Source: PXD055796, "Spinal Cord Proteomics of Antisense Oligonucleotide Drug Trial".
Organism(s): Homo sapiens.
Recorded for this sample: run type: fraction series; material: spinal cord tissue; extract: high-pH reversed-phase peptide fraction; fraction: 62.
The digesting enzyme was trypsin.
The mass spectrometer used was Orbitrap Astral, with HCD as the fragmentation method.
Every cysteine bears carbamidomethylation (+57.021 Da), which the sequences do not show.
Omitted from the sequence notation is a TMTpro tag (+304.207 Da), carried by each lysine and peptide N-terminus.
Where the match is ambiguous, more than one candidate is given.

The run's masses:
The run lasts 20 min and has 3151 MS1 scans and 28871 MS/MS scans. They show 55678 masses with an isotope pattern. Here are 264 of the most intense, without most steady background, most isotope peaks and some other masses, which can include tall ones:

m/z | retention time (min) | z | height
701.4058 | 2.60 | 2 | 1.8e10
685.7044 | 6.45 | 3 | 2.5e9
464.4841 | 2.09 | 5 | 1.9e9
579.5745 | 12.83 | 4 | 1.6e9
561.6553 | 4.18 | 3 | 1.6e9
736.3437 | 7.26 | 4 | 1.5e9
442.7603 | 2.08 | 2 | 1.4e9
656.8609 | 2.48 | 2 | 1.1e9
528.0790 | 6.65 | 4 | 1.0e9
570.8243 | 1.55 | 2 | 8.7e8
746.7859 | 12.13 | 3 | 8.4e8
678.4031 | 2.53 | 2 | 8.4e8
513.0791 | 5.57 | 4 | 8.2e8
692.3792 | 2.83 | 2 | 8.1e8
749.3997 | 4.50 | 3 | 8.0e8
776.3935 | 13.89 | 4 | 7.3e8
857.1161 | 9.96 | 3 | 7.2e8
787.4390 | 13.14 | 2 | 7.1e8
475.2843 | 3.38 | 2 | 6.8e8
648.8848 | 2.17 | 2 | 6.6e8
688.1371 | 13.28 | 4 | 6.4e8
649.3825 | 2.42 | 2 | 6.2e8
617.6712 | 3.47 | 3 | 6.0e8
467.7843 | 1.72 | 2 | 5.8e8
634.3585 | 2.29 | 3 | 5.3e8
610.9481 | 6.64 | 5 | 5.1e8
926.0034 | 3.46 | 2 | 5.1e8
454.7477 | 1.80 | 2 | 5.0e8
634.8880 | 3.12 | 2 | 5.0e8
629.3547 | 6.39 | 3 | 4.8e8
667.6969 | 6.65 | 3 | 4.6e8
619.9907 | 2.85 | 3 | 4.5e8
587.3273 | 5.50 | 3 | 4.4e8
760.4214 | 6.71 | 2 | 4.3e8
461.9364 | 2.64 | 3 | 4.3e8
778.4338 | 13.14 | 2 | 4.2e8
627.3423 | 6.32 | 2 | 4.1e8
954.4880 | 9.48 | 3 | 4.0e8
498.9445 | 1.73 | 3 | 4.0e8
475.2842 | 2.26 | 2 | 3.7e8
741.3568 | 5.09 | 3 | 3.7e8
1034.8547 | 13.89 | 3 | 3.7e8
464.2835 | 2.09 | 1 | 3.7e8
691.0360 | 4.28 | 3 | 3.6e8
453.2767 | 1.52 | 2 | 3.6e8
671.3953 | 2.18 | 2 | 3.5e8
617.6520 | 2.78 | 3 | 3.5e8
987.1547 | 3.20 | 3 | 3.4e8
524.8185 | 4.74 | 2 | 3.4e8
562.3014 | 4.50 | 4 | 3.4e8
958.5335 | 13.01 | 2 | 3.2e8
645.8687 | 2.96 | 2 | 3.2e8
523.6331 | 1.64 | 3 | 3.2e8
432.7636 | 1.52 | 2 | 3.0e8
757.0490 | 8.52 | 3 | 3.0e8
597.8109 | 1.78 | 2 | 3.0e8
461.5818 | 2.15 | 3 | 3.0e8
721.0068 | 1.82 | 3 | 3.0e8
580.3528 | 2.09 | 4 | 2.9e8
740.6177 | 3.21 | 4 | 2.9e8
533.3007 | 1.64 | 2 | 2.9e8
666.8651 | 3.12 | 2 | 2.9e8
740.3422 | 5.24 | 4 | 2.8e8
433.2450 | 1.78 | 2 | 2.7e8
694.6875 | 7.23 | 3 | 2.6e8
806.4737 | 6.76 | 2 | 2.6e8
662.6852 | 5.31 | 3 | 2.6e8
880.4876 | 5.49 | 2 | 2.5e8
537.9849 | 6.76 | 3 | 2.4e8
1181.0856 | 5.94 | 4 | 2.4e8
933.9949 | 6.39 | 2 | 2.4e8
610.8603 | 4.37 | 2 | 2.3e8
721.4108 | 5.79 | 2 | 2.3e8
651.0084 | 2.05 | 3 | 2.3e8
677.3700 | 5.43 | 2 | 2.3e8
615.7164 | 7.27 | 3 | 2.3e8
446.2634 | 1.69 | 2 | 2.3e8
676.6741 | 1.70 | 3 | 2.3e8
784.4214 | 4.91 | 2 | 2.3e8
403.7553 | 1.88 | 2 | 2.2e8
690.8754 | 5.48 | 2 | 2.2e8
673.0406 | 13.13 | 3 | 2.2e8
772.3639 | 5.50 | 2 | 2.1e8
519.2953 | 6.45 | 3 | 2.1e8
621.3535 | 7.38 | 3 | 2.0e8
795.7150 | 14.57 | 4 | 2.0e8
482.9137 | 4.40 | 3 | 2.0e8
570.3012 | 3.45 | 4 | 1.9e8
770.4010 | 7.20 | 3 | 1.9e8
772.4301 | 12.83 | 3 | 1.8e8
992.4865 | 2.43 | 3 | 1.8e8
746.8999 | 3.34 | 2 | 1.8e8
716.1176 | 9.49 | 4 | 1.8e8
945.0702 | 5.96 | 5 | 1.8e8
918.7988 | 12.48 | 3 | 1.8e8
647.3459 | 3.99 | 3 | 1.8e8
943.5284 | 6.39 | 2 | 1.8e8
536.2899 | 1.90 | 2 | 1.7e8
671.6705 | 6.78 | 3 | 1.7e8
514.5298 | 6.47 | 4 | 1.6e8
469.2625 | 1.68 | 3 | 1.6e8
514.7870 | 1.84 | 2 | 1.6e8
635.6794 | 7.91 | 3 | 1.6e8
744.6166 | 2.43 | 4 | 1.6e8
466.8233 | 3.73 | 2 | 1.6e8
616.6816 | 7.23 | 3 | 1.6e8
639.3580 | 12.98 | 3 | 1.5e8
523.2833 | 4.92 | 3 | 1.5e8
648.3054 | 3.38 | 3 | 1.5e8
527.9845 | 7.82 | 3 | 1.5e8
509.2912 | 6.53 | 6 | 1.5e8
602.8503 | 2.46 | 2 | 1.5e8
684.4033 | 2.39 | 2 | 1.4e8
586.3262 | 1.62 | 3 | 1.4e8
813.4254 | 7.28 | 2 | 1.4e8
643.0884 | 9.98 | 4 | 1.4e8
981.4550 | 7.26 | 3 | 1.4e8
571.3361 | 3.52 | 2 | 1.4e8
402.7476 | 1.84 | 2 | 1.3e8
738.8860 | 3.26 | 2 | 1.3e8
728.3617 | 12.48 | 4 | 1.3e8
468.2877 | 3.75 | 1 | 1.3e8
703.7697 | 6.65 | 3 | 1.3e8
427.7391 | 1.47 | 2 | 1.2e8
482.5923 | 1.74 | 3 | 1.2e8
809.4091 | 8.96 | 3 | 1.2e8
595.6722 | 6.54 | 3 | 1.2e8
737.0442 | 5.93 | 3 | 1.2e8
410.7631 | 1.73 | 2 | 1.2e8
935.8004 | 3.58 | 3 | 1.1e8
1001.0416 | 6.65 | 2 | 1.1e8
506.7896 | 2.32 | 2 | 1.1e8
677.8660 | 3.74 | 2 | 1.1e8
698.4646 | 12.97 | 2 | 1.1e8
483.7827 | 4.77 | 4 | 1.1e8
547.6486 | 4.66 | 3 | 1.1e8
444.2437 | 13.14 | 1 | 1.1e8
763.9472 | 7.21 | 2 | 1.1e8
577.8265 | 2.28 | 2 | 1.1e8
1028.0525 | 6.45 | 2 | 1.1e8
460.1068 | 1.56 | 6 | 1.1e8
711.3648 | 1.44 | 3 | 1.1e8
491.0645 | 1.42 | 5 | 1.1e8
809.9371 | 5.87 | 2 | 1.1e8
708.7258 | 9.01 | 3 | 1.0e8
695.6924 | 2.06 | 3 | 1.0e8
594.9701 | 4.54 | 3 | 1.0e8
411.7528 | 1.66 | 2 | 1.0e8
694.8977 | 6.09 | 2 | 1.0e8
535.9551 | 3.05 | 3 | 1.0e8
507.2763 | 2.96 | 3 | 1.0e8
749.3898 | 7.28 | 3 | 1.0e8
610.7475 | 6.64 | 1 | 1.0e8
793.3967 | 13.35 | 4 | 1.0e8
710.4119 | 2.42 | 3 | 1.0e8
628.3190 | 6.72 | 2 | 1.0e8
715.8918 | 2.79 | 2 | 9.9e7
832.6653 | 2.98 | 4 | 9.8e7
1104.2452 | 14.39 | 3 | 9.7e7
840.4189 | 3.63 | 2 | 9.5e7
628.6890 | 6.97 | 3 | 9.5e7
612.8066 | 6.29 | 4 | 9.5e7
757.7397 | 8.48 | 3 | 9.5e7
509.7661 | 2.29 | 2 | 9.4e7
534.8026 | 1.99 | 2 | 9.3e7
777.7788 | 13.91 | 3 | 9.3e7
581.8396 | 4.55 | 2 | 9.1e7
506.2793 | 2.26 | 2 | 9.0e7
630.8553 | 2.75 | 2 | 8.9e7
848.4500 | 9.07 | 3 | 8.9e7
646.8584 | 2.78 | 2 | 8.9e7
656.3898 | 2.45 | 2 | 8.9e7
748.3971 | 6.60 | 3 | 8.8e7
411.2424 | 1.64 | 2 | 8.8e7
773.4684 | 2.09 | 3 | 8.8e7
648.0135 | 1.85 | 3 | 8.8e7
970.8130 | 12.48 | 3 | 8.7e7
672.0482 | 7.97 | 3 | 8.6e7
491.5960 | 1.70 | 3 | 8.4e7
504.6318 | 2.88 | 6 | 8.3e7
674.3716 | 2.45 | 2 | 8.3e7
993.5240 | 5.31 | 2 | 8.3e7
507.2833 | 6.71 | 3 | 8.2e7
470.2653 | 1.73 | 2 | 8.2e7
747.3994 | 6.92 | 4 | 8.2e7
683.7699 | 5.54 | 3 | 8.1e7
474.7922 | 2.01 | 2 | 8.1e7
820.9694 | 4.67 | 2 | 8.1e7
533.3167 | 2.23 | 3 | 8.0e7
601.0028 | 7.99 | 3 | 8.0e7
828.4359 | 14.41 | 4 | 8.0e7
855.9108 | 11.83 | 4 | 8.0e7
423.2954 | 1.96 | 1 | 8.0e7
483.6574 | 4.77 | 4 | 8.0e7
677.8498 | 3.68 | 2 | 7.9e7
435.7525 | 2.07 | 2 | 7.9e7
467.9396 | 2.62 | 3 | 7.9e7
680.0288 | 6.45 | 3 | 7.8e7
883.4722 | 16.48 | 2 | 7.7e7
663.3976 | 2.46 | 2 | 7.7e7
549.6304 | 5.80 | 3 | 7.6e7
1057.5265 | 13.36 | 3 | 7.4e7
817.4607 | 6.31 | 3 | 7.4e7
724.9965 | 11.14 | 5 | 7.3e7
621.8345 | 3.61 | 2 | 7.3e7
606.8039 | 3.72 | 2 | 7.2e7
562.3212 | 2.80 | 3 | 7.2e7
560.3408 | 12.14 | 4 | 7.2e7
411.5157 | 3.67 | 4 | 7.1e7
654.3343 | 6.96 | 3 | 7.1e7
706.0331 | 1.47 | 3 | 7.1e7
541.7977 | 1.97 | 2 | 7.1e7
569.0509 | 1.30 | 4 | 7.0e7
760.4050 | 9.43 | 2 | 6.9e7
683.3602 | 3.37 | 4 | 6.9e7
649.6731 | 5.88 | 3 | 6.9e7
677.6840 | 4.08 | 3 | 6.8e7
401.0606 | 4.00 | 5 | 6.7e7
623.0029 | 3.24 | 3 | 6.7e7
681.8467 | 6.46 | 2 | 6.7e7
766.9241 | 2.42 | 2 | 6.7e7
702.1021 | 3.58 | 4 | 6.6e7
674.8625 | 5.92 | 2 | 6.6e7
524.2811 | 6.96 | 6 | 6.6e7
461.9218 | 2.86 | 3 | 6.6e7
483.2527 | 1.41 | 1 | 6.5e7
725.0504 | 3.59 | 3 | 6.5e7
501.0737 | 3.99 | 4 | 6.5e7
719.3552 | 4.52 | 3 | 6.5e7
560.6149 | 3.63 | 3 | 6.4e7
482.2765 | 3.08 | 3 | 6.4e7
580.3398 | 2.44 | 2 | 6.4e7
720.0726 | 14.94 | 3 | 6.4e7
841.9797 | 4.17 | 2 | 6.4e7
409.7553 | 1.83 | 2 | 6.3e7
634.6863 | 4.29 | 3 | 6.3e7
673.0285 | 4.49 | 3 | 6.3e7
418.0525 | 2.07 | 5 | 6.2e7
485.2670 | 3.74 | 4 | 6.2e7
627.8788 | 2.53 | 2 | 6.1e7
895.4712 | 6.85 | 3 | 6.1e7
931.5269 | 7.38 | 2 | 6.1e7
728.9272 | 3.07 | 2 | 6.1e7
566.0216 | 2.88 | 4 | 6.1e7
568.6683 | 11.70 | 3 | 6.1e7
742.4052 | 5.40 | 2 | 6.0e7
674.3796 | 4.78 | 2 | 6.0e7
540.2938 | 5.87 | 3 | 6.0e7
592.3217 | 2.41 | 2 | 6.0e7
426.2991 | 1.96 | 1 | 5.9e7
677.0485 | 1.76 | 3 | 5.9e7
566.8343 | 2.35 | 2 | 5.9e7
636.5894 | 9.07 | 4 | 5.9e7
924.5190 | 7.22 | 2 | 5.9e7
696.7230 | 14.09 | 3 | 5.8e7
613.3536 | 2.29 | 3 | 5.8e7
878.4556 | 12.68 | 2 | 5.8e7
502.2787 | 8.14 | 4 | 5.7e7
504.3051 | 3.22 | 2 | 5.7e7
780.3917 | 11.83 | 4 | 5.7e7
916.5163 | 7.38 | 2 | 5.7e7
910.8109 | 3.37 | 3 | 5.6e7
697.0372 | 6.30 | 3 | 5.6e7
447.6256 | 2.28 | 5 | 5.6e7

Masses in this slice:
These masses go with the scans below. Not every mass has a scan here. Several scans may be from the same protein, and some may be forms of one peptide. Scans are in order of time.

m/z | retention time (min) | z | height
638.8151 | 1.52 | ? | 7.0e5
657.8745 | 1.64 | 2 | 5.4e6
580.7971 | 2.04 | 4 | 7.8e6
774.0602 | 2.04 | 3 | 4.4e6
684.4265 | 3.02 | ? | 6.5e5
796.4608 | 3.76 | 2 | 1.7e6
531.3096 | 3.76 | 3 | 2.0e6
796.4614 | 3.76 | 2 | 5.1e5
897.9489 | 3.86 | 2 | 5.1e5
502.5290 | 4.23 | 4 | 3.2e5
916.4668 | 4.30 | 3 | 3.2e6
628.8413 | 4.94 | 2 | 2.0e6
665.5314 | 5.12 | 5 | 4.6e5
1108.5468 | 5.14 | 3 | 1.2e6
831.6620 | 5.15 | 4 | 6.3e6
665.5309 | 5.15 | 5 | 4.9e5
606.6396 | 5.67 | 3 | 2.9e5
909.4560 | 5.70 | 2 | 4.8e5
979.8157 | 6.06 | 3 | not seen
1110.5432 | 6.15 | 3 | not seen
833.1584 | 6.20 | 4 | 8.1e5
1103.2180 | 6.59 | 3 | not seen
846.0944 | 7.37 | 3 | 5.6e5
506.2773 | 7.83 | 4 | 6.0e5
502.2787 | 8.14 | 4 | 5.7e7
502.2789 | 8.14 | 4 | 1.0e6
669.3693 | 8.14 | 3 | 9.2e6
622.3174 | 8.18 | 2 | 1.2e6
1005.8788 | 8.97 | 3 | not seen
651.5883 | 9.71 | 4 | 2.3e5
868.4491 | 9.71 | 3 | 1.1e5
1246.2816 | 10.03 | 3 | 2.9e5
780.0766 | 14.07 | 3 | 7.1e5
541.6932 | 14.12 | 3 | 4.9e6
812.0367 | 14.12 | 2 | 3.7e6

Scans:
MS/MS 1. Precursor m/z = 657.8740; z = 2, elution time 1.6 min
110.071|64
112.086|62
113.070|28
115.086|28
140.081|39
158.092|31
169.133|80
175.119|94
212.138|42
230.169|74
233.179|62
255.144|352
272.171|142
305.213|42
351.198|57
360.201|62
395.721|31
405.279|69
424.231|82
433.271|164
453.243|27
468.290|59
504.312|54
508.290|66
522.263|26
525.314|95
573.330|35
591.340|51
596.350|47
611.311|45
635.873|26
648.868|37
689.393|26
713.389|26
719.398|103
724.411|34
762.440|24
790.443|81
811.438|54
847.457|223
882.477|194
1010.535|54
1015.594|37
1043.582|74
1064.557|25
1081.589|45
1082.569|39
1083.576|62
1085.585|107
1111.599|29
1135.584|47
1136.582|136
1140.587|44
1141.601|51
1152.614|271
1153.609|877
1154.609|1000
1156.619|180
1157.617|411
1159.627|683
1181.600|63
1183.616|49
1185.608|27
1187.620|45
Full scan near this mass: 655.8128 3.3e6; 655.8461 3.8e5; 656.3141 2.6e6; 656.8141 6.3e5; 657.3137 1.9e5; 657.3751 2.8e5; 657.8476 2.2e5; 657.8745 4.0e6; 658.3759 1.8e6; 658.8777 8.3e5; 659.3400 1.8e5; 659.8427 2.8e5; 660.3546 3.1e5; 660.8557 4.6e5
Assigned peaks: 175.12: y(1) +R | 272.17: y(2) +P | 468.29: y(4) +PV | 525.31: y(5) +G | 596.35: y(6) +A | 724.41: y(7) +Q | 811.44: y(8) +S | 882.48: y(9) +A | 433.27: b(1) +Q | 504.31: b(2) +A | 591.34: b(3) +S | 719.40: b(4) +Q | 790.44: b(5) +A | 847.46: b(6) +G | 1043.58: b(8) +PV | 158.09: y(1)-17 | 255.14: y(2)-17 | 508.29: y(5)-17 | 573.33: b(3)-18 | 405.28: a(1) | 762.44: a(5) | 648.87: precursor-18^2 | 112.09: imm. R-17 | 305.21: tag ion
Proposed sequence: QASQAGPVPR - 0.99

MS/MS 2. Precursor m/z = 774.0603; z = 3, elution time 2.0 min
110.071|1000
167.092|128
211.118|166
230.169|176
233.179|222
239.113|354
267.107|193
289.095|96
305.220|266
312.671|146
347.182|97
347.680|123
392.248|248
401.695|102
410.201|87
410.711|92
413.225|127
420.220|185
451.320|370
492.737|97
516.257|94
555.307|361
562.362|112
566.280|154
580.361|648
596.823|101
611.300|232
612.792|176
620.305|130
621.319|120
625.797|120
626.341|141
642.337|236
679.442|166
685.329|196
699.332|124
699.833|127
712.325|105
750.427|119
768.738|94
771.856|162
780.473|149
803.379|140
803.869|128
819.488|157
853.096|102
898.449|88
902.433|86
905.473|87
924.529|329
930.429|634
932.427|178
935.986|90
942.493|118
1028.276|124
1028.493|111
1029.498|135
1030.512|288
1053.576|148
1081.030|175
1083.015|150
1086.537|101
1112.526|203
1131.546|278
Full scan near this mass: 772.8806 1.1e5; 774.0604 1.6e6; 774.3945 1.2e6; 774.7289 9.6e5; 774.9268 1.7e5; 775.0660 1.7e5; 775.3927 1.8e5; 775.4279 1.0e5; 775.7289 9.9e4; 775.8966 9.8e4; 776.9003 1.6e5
Assigned peaks: 451.32: y(1) +K | 580.36: y(2) +E | 780.47: y(4) +TV | 924.53: y(6) +GS | 1053.58: y(7) +E | 392.25: b(1) +S | 555.31: b(2) +Y | 642.34: b(3) +S | 930.43: b(5) +CQ | 1029.50: b(6) +V | 1112.53: b(7)-18 | 625.80: b(8)-17^2 | 902.43: a(5) | 211.12: int. TH-28 | 239.11: int. TH | 267.11: int. HE | 289.10: int. CQ | 110.07: imm. H
Proposed sequence: SYSCQVTHEGSTVEK - 0.99

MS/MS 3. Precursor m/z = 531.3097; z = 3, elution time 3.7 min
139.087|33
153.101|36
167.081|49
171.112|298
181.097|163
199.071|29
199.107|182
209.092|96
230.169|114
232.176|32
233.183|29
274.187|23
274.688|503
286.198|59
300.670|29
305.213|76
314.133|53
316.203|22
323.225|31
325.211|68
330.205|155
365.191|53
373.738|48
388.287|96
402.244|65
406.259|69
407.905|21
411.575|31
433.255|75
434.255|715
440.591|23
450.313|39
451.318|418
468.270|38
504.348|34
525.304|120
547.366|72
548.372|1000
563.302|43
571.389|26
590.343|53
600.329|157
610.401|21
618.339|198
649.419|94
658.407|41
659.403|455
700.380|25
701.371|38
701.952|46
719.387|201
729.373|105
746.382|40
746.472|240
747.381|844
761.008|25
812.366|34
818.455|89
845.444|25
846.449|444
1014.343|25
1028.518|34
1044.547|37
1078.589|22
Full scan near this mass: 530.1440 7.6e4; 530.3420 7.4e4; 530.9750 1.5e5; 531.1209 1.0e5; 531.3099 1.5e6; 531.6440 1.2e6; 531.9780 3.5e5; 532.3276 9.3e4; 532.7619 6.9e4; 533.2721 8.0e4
Assigned peaks: 451.32: y(1) +K | 548.37: y(2) +P | 274.69: y(2)^2 | 649.42: y(3) +T | 325.21: y(3)^2 | 746.47: y(4) +P | 373.74: y(4)^2 | 434.26: b(1) +E | 618.34: b(3) +PS | 747.38: b(4) +E | 846.45: b(5) +V | 1044.55: b(7) +PT | 316.20: y(3)-18^2 | 600.33: b(3)-18 | 729.37: b(4)-18 | 406.26: a(1) | 590.34: a(3) | 719.39: a(4) | 818.46: a(5) | 525.30: precursor-18^3 | 171.11: int. PT-28 | 181.10: int. PT-18 | 199.11: int. PT | 314.13: int. PSE | 305.21: tag ion
Proposed sequence: EPSEVPTPK - 0.99

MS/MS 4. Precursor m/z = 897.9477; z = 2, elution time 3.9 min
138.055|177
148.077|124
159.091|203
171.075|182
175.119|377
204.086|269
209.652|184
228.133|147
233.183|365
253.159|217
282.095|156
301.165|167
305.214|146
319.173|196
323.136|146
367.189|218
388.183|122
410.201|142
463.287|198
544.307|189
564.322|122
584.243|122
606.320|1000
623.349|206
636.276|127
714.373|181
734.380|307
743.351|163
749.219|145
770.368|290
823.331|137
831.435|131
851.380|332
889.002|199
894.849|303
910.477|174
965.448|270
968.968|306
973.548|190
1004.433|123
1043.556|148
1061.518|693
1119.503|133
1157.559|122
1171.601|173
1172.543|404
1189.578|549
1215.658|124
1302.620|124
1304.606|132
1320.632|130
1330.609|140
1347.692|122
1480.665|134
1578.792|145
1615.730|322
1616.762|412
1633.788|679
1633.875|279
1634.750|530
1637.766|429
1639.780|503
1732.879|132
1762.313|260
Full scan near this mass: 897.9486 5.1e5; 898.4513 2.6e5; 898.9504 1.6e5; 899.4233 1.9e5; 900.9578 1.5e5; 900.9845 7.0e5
Assigned peaks: 175.12: y(1) +R | 319.17: y(3) +SG | 851.38: y(8) | 1061.52: y(10) +PI | 1189.58: y(11) +Q | 1304.61: y(12) +D | 606.32: b(2) +WD | 734.38: b(3) +Q | 831.44: b(4) +P | 1347.69: b(9) | 301.17: y(3)-18 | 1172.54: y(11)-17 | 159.09: imm. W | 305.21: tag ion
Proposed sequence: WDQPISSTQESGR - 0.99

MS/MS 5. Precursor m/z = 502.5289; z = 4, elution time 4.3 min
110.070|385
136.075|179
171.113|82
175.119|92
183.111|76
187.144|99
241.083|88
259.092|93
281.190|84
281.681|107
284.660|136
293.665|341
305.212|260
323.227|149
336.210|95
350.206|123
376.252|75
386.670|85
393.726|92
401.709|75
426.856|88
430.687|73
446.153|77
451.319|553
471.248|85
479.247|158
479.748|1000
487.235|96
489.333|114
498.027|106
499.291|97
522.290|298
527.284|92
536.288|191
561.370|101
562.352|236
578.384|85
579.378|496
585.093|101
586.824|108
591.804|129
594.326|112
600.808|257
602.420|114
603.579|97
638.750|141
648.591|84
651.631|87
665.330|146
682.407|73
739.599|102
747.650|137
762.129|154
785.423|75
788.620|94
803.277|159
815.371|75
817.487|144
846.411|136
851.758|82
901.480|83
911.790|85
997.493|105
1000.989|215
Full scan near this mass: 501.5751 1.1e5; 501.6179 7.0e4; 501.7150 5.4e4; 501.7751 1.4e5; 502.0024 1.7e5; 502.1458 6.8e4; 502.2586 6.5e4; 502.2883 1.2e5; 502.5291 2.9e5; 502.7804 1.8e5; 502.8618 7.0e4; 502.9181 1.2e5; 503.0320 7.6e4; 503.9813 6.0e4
Assigned peaks: 451.32: y(1) +K | 579.38: y(2) +Q | 499.29: b(2) +GH | 293.67: b(3)^2 +S | 350.21: b(4)^2 +L | 393.73: b(5)^2 +S | 479.75: b(7)^2 +DG | 536.29: b(8)^2 +L | 600.81: b(9)^2 +E | 665.33: b(10)^2 +E | 562.35: y(2)-17 | 281.68: y(2)-17^2 | 284.66: b(3)-18^2 | 527.28: b(8)-18^2 | 591.80: b(9)-18^2 | 498.03: precursor-18^4 | 171.11: int. GL | 259.09: int. EE | 110.07: imm. H | 305.21: tag ion
Proposed sequence: GHSLSDGLEEVQK - 0.99

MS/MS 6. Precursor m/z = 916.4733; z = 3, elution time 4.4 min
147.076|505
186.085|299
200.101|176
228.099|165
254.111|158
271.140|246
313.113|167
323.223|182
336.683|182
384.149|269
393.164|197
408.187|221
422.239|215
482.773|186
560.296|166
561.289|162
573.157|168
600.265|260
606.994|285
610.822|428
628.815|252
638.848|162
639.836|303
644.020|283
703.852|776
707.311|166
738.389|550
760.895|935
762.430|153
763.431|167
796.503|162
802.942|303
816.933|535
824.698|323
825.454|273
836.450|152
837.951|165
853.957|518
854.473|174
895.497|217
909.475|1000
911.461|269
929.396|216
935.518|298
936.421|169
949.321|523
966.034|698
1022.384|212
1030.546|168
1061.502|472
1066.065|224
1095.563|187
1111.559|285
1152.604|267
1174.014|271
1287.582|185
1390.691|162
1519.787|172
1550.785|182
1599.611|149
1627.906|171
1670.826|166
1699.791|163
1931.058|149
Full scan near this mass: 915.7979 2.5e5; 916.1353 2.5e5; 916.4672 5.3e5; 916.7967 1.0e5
Assigned peaks: 147.08: y(1) +Q | 561.29: b(6)^2 | 610.82: b(7)^2 +V | 703.85: b(9)^2 +GE | 1519.79: b(10) +L | 816.93: b(11)^2 +L | 909.48: b(13)^2 +GQ | 200.10: y(2)-18 | 836.45: b(12)-18^2 | 271.14: int. AAQ
Proposed sequence: RHHQEEVGELLGQIQGSGAAQAQ - 0.90

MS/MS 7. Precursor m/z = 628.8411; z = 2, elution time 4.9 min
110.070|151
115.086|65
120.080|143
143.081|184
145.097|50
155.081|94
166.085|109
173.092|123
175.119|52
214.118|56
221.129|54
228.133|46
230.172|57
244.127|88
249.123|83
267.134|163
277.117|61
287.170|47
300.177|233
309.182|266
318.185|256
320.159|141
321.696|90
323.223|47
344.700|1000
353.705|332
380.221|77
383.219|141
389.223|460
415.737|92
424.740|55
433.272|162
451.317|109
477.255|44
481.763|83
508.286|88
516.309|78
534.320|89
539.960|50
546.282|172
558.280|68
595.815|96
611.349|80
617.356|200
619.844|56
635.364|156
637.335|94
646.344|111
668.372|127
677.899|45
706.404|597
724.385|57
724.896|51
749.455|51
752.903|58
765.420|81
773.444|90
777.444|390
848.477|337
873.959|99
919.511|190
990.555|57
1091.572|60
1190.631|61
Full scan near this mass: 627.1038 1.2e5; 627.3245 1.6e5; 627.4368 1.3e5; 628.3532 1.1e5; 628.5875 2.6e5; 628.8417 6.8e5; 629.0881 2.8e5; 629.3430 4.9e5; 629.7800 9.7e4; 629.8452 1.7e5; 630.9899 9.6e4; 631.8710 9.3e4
Assigned peaks: 166.09: y(1) +F | 267.13: y(2) +T | 433.27: b(1) +Q | 534.32: b(2) +T | 635.36: b(3) +T | 706.40: b(4) +A | 777.44: b(5) +A | 848.48: b(6) +A | 919.51: b(7) +A | 990.56: b(8) +A | 249.12: y(2)-18 | 320.16: y(3)-18 | 516.31: b(2)-18 | 617.36: b(3)-18 | 619.84: precursor-18^2 | 214.12: int. AAA | 244.13: int. TAA | 120.08: imm. F
Proposed sequence: QTTAAAAATF - 0.99

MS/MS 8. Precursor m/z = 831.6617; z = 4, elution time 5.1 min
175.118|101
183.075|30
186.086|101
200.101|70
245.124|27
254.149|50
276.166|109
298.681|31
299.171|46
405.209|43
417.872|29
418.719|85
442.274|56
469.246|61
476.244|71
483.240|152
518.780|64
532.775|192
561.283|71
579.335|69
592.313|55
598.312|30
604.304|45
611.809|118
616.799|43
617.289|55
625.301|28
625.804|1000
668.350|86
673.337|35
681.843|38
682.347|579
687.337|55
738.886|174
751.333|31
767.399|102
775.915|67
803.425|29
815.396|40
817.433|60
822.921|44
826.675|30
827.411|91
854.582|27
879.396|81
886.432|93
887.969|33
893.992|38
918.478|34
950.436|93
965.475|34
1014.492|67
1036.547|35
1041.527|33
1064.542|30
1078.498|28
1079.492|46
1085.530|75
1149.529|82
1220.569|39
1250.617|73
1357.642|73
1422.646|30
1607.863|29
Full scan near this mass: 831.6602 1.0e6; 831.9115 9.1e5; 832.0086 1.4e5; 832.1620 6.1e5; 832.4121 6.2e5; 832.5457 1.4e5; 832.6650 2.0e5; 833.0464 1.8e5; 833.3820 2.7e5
Assigned peaks: 175.12: y(1) +R | 276.17: y(2) +T | 405.21: y(3) +E | 476.24: y(4) +A | 604.30: y(5) +Q | 751.33: y(6) +M[Oxidation] | 879.40: y(7) +Q | 950.44: y(8) +A | 1078.50: y(9) +Q | 1149.53: y(10) +A | 1220.57: y(11) +A | 442.27: b(1) +H | 579.34: b(2) +H | 418.72: b(4)^2 +QE | 965.48: b(5) +E | 483.24: b(5)^2 | 1064.54: b(6) +V | 532.78: b(6)^2 | 561.28: b(7)^2 +G | 1250.62: b(8) +E | 625.80: b(8)^2 | 682.35: b(9)^2 +L | 738.89: b(10)^2 +L | 767.40: b(11)^2 +G | 887.97: b(13)^2 +QI | 592.31: b(13)^3 | 687.34: y(6)-64 | 815.40: y(7)-64 | 886.43: y(8)-64 | 1014.49: y(9)-64 | 1085.53: y(10)-64 | 1357.64: y(14)-64 | 616.80: b(8)-18^2 | 617.29: b(8)-17^2 | 673.34: b(9)-18^2 | 822.92: b(12)-17^2 | 1036.55: a(6) | 827.41: precursor-17^4 | 186.09: int. GQ | 200.10: int. AQ | 299.17: int. LGQ
Proposed sequence: HHQEEVGELLGQIQGSGAAQAQM[Oxidation]QAETR - 0.99

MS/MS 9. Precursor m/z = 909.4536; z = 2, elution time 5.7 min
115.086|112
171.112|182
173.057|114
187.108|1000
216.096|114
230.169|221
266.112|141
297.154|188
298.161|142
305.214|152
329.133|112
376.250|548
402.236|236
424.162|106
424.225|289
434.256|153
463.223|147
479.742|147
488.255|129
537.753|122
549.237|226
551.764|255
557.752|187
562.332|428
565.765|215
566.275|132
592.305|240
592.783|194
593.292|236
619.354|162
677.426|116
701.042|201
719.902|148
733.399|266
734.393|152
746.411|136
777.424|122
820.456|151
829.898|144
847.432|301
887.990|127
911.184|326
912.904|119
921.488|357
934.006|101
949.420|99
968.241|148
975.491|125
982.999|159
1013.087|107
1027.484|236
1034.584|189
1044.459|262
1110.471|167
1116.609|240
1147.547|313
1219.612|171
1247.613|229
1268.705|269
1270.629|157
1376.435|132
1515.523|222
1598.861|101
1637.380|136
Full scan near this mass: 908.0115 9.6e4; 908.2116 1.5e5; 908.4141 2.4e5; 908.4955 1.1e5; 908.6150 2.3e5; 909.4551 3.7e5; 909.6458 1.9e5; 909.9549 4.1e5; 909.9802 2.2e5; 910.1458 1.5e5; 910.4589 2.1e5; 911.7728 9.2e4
Assigned peaks: 187.11: y(2) +PA | 376.25: b(1) +A | 562.33: b(2) +W | 619.35: b(3) +G | 733.40: b(4) +N | 847.43: b(5) +N | 975.49: b(6) +Q | 1147.55: b(8) +DG | 297.15: y(3)-18 | 305.21: tag ion
Proposed sequence: AWGNNQDGVVASQPA - 0.99

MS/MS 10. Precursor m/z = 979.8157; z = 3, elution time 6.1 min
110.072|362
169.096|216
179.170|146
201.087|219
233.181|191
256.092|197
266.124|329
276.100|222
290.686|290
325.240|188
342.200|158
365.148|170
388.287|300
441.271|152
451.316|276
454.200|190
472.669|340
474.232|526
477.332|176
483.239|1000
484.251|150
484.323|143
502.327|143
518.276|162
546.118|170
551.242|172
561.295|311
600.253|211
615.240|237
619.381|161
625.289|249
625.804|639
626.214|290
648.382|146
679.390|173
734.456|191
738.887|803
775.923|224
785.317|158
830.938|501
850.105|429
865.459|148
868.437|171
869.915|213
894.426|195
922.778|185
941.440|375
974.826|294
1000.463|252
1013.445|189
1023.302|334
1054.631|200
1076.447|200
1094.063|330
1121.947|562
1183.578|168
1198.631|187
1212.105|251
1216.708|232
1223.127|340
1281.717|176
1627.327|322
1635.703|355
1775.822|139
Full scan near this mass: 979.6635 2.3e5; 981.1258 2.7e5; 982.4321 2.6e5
Relative to scan 8, the neutral mass is about 386.19 Da lighter. Shared peaks include that scan's b(5)^2, b(7)^2, b(8)^2 and b(10)^2. Shifted by that mass: scan 8's y(6) to 365.15 (y(3) here).
Assigned peaks: 365.15: y(3) +M[Oxidation]QA | 483.24: b(5)^2 | 561.30: b(7)^2 +VG | 625.80: b(8)^2 +E | 738.89: b(10)^2 +LL | 1223.13: b(21)^2 | 201.09: y(2)-17 | 474.23: b(5)-18^2 | 679.39: a(3) | 110.07: imm. H
Proposed sequence: HHQEEVGELLGQIQGSGAAQAQM[Oxidation]QA - 0.75

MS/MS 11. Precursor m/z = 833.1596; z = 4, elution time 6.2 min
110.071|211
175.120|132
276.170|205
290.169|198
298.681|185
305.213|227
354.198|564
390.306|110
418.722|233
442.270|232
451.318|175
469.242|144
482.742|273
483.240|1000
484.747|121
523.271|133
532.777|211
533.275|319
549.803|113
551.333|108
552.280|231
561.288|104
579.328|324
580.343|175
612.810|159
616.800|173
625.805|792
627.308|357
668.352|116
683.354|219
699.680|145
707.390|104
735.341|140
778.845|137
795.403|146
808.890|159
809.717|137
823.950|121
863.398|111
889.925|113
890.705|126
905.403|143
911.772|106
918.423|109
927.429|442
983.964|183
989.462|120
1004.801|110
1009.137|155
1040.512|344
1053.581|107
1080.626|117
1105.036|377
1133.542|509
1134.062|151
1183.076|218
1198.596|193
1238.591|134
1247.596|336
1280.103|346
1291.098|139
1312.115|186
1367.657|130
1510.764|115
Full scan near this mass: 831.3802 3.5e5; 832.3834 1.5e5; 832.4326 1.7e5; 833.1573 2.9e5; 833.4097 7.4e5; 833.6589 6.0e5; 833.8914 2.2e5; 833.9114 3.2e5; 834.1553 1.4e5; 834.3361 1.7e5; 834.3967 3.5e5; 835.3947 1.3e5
Assigned peaks: -
Proposed sequence: not identified

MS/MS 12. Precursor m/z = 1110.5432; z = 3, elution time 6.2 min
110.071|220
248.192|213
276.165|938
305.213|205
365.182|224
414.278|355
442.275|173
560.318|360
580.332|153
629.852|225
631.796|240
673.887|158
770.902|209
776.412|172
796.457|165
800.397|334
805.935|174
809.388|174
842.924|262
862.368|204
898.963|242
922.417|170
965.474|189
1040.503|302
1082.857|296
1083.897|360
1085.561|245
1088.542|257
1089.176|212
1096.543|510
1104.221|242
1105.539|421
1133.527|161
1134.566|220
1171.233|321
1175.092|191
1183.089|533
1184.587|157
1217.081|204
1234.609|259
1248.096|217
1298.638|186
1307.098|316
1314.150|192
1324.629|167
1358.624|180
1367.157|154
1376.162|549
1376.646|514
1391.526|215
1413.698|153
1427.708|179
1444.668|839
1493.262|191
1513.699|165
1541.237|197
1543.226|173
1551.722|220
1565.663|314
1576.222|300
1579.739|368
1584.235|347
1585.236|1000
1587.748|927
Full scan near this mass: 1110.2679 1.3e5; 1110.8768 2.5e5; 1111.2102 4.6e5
Assigned peaks: 276.17: y(2) +TR | 1133.53: y(10) | 1183.09: y(23)^2 | 1376.16: y(26)^2 +QEE | 1444.67: y(27)^2 +H | 442.28: b(1) +H | 965.47: b(5) | 898.96: b(13)^2 | 1134.57: b(19)^2 | 1427.71: b(24)^2 | 1096.54: y(21)-17^2 | 1367.16: y(26)-18^2 | 414.28: a(1) | 110.07: imm. H | 305.21: tag ion
Proposed sequence: HHQEEVGELLGQIQGSGAAQAQMQAETR, carrying a sodium ion in place of a proton (+21.982 Da) at an undetermined site - 0.35

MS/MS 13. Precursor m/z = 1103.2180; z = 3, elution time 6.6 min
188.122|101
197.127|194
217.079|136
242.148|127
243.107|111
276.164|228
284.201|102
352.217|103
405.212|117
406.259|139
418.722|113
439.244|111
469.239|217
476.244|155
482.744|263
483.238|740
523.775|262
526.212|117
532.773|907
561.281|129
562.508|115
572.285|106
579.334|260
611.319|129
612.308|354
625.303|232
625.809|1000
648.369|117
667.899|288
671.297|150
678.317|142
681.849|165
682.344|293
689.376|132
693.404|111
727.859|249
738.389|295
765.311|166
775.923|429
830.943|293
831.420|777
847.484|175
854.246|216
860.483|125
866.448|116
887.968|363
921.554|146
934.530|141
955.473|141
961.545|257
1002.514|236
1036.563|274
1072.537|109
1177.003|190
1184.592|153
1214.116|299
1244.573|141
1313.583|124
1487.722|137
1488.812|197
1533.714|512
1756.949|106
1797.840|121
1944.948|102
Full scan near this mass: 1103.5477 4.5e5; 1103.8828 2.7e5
Relative to scan 8, this peptide measures about 15.99 Da lighter. Recurring here: scan 8's b(6)^2, b(7)^2, b(8)^2, b(9)^2, b(13)^2, y(2), y(3) and y(4).
Assigned peaks: 276.16: y(2) +TR | 405.21: y(3) +E | 476.24: y(4) +A | 1533.71: y(15) | 1944.95: y(19) | 579.33: b(2) +HH | 418.72: b(4)^2 +QE | 483.24: b(5)^2 +E | 532.77: b(6)^2 +V | 561.28: b(7)^2 +G | 625.81: b(8)^2 +E | 682.34: b(9)^2 +L | 831.42: b(12)^2 +LGQ | 887.97: b(13)^2 +I | 1244.57: y(12)-17 | 689.38: b(3)-18 | 523.78: b(6)-18^2 | 1756.95: b(13)-18 | 1214.12: b(21)-18^2 | 242.15: int. QI
Proposed sequence: HHQEEVGELLGQIQGSGAAQAQMQAETR - 0.90

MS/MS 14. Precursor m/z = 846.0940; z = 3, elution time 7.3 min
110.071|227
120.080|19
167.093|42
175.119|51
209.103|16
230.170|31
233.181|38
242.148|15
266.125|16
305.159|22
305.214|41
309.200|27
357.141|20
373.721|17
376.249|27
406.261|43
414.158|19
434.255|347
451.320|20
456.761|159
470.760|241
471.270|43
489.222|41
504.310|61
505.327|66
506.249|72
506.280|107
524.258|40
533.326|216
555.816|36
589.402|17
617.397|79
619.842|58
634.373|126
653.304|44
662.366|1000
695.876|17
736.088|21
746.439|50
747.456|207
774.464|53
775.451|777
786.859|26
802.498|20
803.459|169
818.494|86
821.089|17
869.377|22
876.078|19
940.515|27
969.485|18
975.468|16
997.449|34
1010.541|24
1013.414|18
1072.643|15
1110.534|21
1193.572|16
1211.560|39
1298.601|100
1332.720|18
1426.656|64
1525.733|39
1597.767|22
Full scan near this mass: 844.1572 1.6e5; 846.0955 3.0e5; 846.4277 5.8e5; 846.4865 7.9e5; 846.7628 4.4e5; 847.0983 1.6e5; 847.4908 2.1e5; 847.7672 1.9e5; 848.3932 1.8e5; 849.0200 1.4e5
Assigned peaks: 175.12: y(1) +R | 524.26: y(3) +W[Oxidation]F | 653.30: y(4) +E | 869.38: y(6) +SE | 997.45: y(7) +Q | 1110.53: y(8) +L | 1211.56: y(9) +T | 1298.60: y(10) +S | 1426.66: y(11) +Q | 1525.73: y(12) +V | 376.25: b(1) +A | 504.31: b(2) +Q | 617.40: b(3) +L | 746.44: b(4) +E | 803.46: b(5) +G | 940.52: b(6) +H | 470.76: b(6)^2 | 506.28: b(7)^2 +A | 555.82: b(8)^2 +V | 619.84: b(9)^2 +Q | 305.16: y(2)-17 | 506.25: y(3)-18 | 1193.57: y(9)-18 | 589.40: a(3) | 266.13: int. GHA | 110.07: imm. H | 120.08: imm. F | 305.21: tag ion
Proposed sequence: AQLEGHAVQSTLQSEEW[Oxidation]FR - 0.75

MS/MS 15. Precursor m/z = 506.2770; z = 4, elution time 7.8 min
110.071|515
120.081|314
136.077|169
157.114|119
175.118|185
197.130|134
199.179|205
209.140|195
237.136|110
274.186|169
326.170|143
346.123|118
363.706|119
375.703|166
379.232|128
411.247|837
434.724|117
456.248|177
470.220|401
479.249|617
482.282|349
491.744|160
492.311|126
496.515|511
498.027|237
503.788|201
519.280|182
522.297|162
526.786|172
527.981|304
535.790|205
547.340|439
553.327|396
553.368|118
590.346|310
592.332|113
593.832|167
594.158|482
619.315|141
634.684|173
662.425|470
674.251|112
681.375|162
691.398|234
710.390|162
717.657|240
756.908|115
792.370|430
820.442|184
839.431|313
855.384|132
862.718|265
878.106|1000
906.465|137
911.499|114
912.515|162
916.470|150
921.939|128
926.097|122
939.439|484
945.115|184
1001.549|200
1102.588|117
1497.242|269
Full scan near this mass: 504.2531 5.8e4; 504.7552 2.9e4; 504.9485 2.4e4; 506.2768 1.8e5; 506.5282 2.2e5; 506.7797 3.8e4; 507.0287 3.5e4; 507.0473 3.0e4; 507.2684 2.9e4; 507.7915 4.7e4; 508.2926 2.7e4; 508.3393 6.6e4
Assigned peaks: -
Proposed sequence: unassigned

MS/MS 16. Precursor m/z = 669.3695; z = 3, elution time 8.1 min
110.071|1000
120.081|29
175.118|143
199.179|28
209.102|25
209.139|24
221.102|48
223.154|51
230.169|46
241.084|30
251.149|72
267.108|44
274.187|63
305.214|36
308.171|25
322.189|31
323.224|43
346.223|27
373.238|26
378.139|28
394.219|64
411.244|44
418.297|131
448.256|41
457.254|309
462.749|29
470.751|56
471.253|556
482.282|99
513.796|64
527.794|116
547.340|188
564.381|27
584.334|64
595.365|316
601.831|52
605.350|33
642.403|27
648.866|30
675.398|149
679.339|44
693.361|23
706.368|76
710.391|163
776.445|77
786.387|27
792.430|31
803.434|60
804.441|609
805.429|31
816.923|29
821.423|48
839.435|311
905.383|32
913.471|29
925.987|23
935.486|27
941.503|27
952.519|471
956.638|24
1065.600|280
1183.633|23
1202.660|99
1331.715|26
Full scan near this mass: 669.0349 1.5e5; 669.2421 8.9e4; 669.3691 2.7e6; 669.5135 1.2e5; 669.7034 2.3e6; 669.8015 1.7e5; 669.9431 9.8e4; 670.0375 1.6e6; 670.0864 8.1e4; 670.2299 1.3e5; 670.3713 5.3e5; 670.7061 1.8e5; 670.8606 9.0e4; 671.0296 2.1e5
Assigned peaks: 175.12: y(1) +R | 274.19: y(2) +V | 411.24: y(3) +H | 482.28: y(4) +A | 595.37: y(5) +I | 710.39: y(6) +D | 839.44: y(7) +E | 952.52: y(8) +L | 1065.60: y(9) +L | 1202.66: y(10) +H | 601.83: y(10)^2 | 1331.72: y(11) +E | 418.30: b(1) +L | 547.34: b(2) +E | 675.40: b(3) +Q | 804.44: b(4) +E | 941.50: b(5) +H | 471.25: b(5)^2 | 527.79: b(6)^2 +L | 584.33: b(7)^2 +L | 706.37: b(9)^2 +ED | 394.22: y(3)-17 | 693.36: y(6)-17 | 821.42: y(7)-18 | 935.49: y(8)-17 | 786.39: y(13)-17^2 | 776.45: a(4) | 209.10: int. AH | 223.15: int. HL-28 | 251.15: int. HL | 267.11: int. EH | 308.17: int. AHV | 322.19: int. IAH | 110.07: imm. H | 305.21: tag ion
Proposed sequence: LEQEHLLEDIAHVR - 0.99

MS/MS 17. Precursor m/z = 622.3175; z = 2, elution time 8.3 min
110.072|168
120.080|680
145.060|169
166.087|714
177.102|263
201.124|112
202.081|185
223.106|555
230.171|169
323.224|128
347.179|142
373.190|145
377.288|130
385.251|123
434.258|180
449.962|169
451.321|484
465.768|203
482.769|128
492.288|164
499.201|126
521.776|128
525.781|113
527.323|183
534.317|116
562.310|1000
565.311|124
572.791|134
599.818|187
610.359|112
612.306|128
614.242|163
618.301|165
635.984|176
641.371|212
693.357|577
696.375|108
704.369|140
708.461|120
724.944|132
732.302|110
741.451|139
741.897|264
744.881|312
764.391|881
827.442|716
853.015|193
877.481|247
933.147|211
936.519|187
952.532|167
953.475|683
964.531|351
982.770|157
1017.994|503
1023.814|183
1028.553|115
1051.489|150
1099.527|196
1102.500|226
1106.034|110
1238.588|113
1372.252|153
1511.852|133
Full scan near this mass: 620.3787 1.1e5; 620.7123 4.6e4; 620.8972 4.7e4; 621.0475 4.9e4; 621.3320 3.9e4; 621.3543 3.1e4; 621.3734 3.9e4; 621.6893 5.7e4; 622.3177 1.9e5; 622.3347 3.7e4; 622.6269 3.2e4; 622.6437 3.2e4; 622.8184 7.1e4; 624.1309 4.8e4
Assigned peaks: 166.09: y(1) +F | 223.11: y(2) +G | 434.26: b(1) +E | 562.31: b(2) +Q | 693.36: b(3) +M | 764.39: b(4) +A | 877.48: b(5) +I | 534.32: a(2) | 202.08: int. SGG | 120.08: imm. F
Proposed sequence: EQMAISGGF - 0.99

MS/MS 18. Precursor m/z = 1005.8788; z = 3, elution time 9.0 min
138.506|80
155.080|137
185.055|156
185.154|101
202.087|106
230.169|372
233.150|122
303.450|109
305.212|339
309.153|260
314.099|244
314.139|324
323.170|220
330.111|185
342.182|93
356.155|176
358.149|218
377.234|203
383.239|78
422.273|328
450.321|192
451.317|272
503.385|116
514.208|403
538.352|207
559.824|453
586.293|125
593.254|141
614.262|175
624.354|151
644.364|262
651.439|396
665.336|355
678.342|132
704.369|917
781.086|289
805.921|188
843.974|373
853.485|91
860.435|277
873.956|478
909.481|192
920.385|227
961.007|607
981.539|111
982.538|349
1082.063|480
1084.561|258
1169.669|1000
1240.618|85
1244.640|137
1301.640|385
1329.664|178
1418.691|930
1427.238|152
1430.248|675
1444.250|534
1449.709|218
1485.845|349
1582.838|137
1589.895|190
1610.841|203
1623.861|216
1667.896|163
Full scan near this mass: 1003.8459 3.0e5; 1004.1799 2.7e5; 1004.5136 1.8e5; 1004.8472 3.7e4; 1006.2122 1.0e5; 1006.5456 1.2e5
Assigned peaks: 451.32: y(1) +K | 538.35: y(2) +S | 651.44: y(3) +L | 853.49: y(5) +SD | 982.54: y(6) +E | 1589.90: y(13) | 843.97: y(14)^2 +P | 1169.67: y(21)^2 | 1329.66: b(10) | 665.34: b(10)^2 | 1610.84: b(13) +PAL | 805.92: b(13)^2 | 1667.90: b(14) +G | 961.01: b(17)^2 +PVG | 1082.06: b(19)^2 +LE | 1240.62: b(9)-18 | 873.96: b(15)-18^2 | 1582.84: a(13) | 305.21: tag ion
Proposed sequence: EEDARPNAAAPALGPVGLESDLSK - 0.90

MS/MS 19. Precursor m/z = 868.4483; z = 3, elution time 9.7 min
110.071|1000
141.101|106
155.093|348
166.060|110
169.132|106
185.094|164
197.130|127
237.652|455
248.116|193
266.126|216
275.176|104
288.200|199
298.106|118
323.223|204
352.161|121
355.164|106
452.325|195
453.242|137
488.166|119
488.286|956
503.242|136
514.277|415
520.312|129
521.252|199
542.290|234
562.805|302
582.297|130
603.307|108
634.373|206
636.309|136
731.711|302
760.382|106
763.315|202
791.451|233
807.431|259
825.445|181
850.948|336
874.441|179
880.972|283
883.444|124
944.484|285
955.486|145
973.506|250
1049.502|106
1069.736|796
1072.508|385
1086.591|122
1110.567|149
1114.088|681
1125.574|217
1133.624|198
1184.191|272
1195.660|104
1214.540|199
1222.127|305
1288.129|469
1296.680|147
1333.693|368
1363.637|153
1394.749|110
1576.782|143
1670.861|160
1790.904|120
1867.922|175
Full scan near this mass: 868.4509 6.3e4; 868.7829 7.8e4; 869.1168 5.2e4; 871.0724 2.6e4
Assigned peaks: 288.20: y(2) +LR | 488.29: y(4) +AE | 603.31: y(5) +D | 1576.78: y(13) | 514.28: b(7)^2 | 944.48: b(14)^2 | 955.49: y(8)-17 | 807.43: b(12)-18^2 | 110.07: imm. H
Proposed sequence: HQADIASYQEAIQQLDAELR - 0.90

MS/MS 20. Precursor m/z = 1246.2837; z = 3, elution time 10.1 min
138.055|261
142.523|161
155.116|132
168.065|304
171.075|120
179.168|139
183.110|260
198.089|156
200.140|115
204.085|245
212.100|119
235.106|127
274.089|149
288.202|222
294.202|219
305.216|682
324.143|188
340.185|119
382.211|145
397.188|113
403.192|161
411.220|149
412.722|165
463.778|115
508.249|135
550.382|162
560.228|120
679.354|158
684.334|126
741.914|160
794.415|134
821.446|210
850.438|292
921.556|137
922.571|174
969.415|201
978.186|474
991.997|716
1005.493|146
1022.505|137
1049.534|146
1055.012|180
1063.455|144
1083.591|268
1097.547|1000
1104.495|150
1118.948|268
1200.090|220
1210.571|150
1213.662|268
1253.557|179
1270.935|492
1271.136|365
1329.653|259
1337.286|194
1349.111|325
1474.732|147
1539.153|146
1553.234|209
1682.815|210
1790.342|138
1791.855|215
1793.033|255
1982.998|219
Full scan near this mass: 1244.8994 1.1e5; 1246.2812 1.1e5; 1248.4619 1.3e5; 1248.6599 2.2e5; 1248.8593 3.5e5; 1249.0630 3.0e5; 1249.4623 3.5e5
Assigned peaks: 741.91: y(11)^2 | 850.44: y(13)^2 +GC | 1983.00: y(16) +GPE | 992.00: y(16)^2 | 1200.09: y(20)^2 | 1022.51: b(9)
Proposed sequence: GAGAASSTDSLDTLSN[Deamidated]GPEGCMVAVATSRSEK via the M+1 peak - 0.35

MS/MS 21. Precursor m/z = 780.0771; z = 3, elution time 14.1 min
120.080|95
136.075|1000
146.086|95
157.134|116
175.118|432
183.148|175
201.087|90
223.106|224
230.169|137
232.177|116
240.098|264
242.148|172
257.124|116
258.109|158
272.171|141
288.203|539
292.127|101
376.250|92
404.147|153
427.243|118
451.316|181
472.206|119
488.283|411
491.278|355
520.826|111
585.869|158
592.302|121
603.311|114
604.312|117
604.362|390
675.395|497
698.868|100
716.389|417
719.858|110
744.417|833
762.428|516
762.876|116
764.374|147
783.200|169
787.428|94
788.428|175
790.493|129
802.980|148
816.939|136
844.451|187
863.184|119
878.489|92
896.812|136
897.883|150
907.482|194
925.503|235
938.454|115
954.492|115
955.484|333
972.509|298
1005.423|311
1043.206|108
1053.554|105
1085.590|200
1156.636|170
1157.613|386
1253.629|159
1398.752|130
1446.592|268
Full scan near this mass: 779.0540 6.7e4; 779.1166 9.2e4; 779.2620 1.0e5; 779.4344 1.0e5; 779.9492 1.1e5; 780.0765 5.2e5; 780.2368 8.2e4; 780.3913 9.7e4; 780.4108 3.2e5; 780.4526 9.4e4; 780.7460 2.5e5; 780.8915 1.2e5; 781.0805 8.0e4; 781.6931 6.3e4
Against scan 19, this peptide measures about 265.11 Da lighter. Recurring here: scan 19's y(2), y(4) and y(5).
Assigned peaks: 175.12: y(1) +R | 288.20: y(2) +L | 488.28: y(4) +AE | 603.31: y(5) +D | 716.39: y(6) +L | 844.45: y(7) +Q | 972.51: y(8) +Q | 1085.59: y(9) +I | 1156.64: y(10) +A | 376.25: b(1) +A | 491.28: b(2) +D | 604.36: b(3) +I | 675.40: b(4) +A | 762.43: b(5) +S | 925.50: b(6) +Y | 1053.55: b(7) +Q | 1253.63: b(9) +EA | 954.49: y(8)-18 | 955.48: y(8)-17 | 744.42: b(5)-18 | 907.48: b(6)-18 | 201.09: int. EA | 240.10: int. QE-18 | 242.15: int. IQ | 257.12: int. QQ | 258.11: int. QE | 292.13: int. YQ | 136.08: imm. Y
Proposed sequence: ADIASYQEAIQQLDAELR - 0.99

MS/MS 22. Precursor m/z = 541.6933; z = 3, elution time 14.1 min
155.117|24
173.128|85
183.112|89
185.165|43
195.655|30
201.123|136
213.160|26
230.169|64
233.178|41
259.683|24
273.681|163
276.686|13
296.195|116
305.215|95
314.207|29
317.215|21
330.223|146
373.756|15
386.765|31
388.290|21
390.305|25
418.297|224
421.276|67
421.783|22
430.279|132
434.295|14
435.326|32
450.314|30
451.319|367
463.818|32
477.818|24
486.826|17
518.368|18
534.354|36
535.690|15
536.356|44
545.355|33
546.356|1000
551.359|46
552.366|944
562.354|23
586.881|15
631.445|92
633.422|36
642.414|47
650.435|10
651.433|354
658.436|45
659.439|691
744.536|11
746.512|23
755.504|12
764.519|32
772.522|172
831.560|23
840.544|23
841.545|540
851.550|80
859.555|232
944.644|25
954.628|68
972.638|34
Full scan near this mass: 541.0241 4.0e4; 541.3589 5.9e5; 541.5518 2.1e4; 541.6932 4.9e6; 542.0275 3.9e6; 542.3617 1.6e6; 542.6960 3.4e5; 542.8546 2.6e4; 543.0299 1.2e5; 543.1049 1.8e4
Assigned peaks: 451.32: y(1) +K | 552.37: y(2) +T | 276.69: y(2)^2 | 651.43: y(3) +V | 764.52: y(4) +L | 851.55: y(5) +S | 418.30: b(1) +L | 546.36: b(2) +Q | 659.44: b(3) +L | 772.52: b(4) +L | 859.56: b(5) +S | 972.64: b(6) +L | 434.30: y(1)-17 | 534.35: y(2)-18 | 633.42: y(3)-18 | 317.22: y(3)-18^2 | 746.51: y(4)-18 | 373.76: y(4)-18^2 | 642.41: b(3)-17 | 841.55: b(5)-18 | 954.63: b(6)-18 | 390.31: a(1) | 631.45: a(3) | 831.56: a(5) | 944.64: a(6) | 535.69: precursor-18^3 | 173.13: int. LS-28 | 183.11: int. LS-18 | 185.17: int. LV-28 | 201.12: int. LS | 213.16: int. LV | 296.20: int. LLS-18 | 314.21: int. LLS | 305.22: tag ion
Proposed sequence: LQLLSLVTK - 0.99

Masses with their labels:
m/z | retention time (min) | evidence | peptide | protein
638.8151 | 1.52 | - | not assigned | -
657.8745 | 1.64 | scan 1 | QASQAGPVPR | SYN1
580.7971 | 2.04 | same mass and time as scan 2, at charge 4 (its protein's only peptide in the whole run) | SYSCQVTHEGSTVEK | IGLC2 (or a close relative) (rests on one peptide)
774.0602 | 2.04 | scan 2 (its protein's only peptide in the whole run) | SYSCQVTHEGSTVEK | IGLC2 (or a close relative) (rests on one peptide)
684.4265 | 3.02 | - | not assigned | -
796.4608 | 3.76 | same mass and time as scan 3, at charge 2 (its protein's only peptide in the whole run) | EPSEVPTPK | HMGA1 (rests on one peptide)
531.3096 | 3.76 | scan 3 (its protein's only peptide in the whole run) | EPSEVPTPK | HMGA1 (rests on one peptide)
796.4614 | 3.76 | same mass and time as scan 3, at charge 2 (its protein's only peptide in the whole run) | EPSEVPTPK | HMGA1 (rests on one peptide)
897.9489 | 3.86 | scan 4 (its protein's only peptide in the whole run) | WDQPISSTQESGR | C6orf47 (rests on one peptide)
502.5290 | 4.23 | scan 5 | GHSLSDGLEEVQK | MTX2
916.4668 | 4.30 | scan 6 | RHHQEEVGELLGQIQGSGAAQAQ | NEFH
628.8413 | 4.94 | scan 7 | QTTAAAAATF | SYN1
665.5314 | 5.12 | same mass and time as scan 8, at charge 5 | HHQEEVGELLGQIQGSGAAQAQM[Oxidation]QAETR | NEFH
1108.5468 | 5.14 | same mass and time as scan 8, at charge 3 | HHQEEVGELLGQIQGSGAAQAQM[Oxidation]QAETR | NEFH
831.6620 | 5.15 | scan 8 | HHQEEVGELLGQIQGSGAAQAQM[Oxidation]QAETR | NEFH
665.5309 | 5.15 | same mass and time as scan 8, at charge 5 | HHQEEVGELLGQIQGSGAAQAQM[Oxidation]QAETR | NEFH
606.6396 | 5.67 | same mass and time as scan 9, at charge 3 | AWGNNQDGVVASQPA | SNAP25
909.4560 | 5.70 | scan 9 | AWGNNQDGVVASQPA | SNAP25
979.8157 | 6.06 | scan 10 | HHQEEVGELLGQIQGSGAAQAQM[Oxidation]QA (uncertain) | NEFH, if the peptide is right
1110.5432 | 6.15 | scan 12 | HHQEEVGELLGQIQGSGAAQAQMQAETR plus a sodium ion in place of a proton (+21.982 Da), site not determined (only a guess) | NEFH, if the peptide is right
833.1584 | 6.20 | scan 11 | not assigned | -
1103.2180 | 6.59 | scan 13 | HHQEEVGELLGQIQGSGAAQAQMQAETR | NEFH
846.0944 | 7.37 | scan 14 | AQLEGHAVQSTLQSEEW[Oxidation]FR (uncertain) | NEFH, if the peptide is right
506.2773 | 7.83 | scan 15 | not assigned | -
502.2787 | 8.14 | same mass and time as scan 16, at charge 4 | LEQEHLLEDIAHVR | NEFH
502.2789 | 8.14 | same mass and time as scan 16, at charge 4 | LEQEHLLEDIAHVR | NEFH
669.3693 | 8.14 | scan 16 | LEQEHLLEDIAHVR | NEFH
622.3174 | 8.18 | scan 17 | EQMAISGGF | SNAP25
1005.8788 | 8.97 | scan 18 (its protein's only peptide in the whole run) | EEDARPNAAAPALGPVGLESDLSK | ARHGAP27 (rests on one peptide)
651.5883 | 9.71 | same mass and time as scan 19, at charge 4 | HQADIASYQEAIQQLDAELR | NEFH
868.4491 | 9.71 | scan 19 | HQADIASYQEAIQQLDAELR | NEFH
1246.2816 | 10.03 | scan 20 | GAGAASSTDSLDTLSN[Deamidated]GPEGCMVAVATSRSEK via the M+1 peak (only a guess) | NEFH, if the peptide is right
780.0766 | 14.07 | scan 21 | ADIASYQEAIQQLDAELR | NEFH
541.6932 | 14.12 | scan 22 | LQLLSLVTK | GSDME
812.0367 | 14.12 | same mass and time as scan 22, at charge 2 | LQLLSLVTK | GSDME

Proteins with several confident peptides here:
- Scans 1 and 7: 2 peptides of Synapsin-1 (SYN1, P17600). These scans cover residues 86-95 and 603-612 of its 705 residues.
- Scans 6, 8, 13, 16, 19 and 21: 5 peptides of Neurofilament heavy polypeptide (NEFH, P12036). These scans cover residues 169-182, 232-260 and 353-372 of its 1020 residues. Scans 10, 12, 14 and 20 may belong here too.
- Scans 9 and 17: 2 peptides of Synaptosomal-associated protein 25 (SNAP25, P60880). These scans cover residues 104-118 and 125-133 of its 206 residues.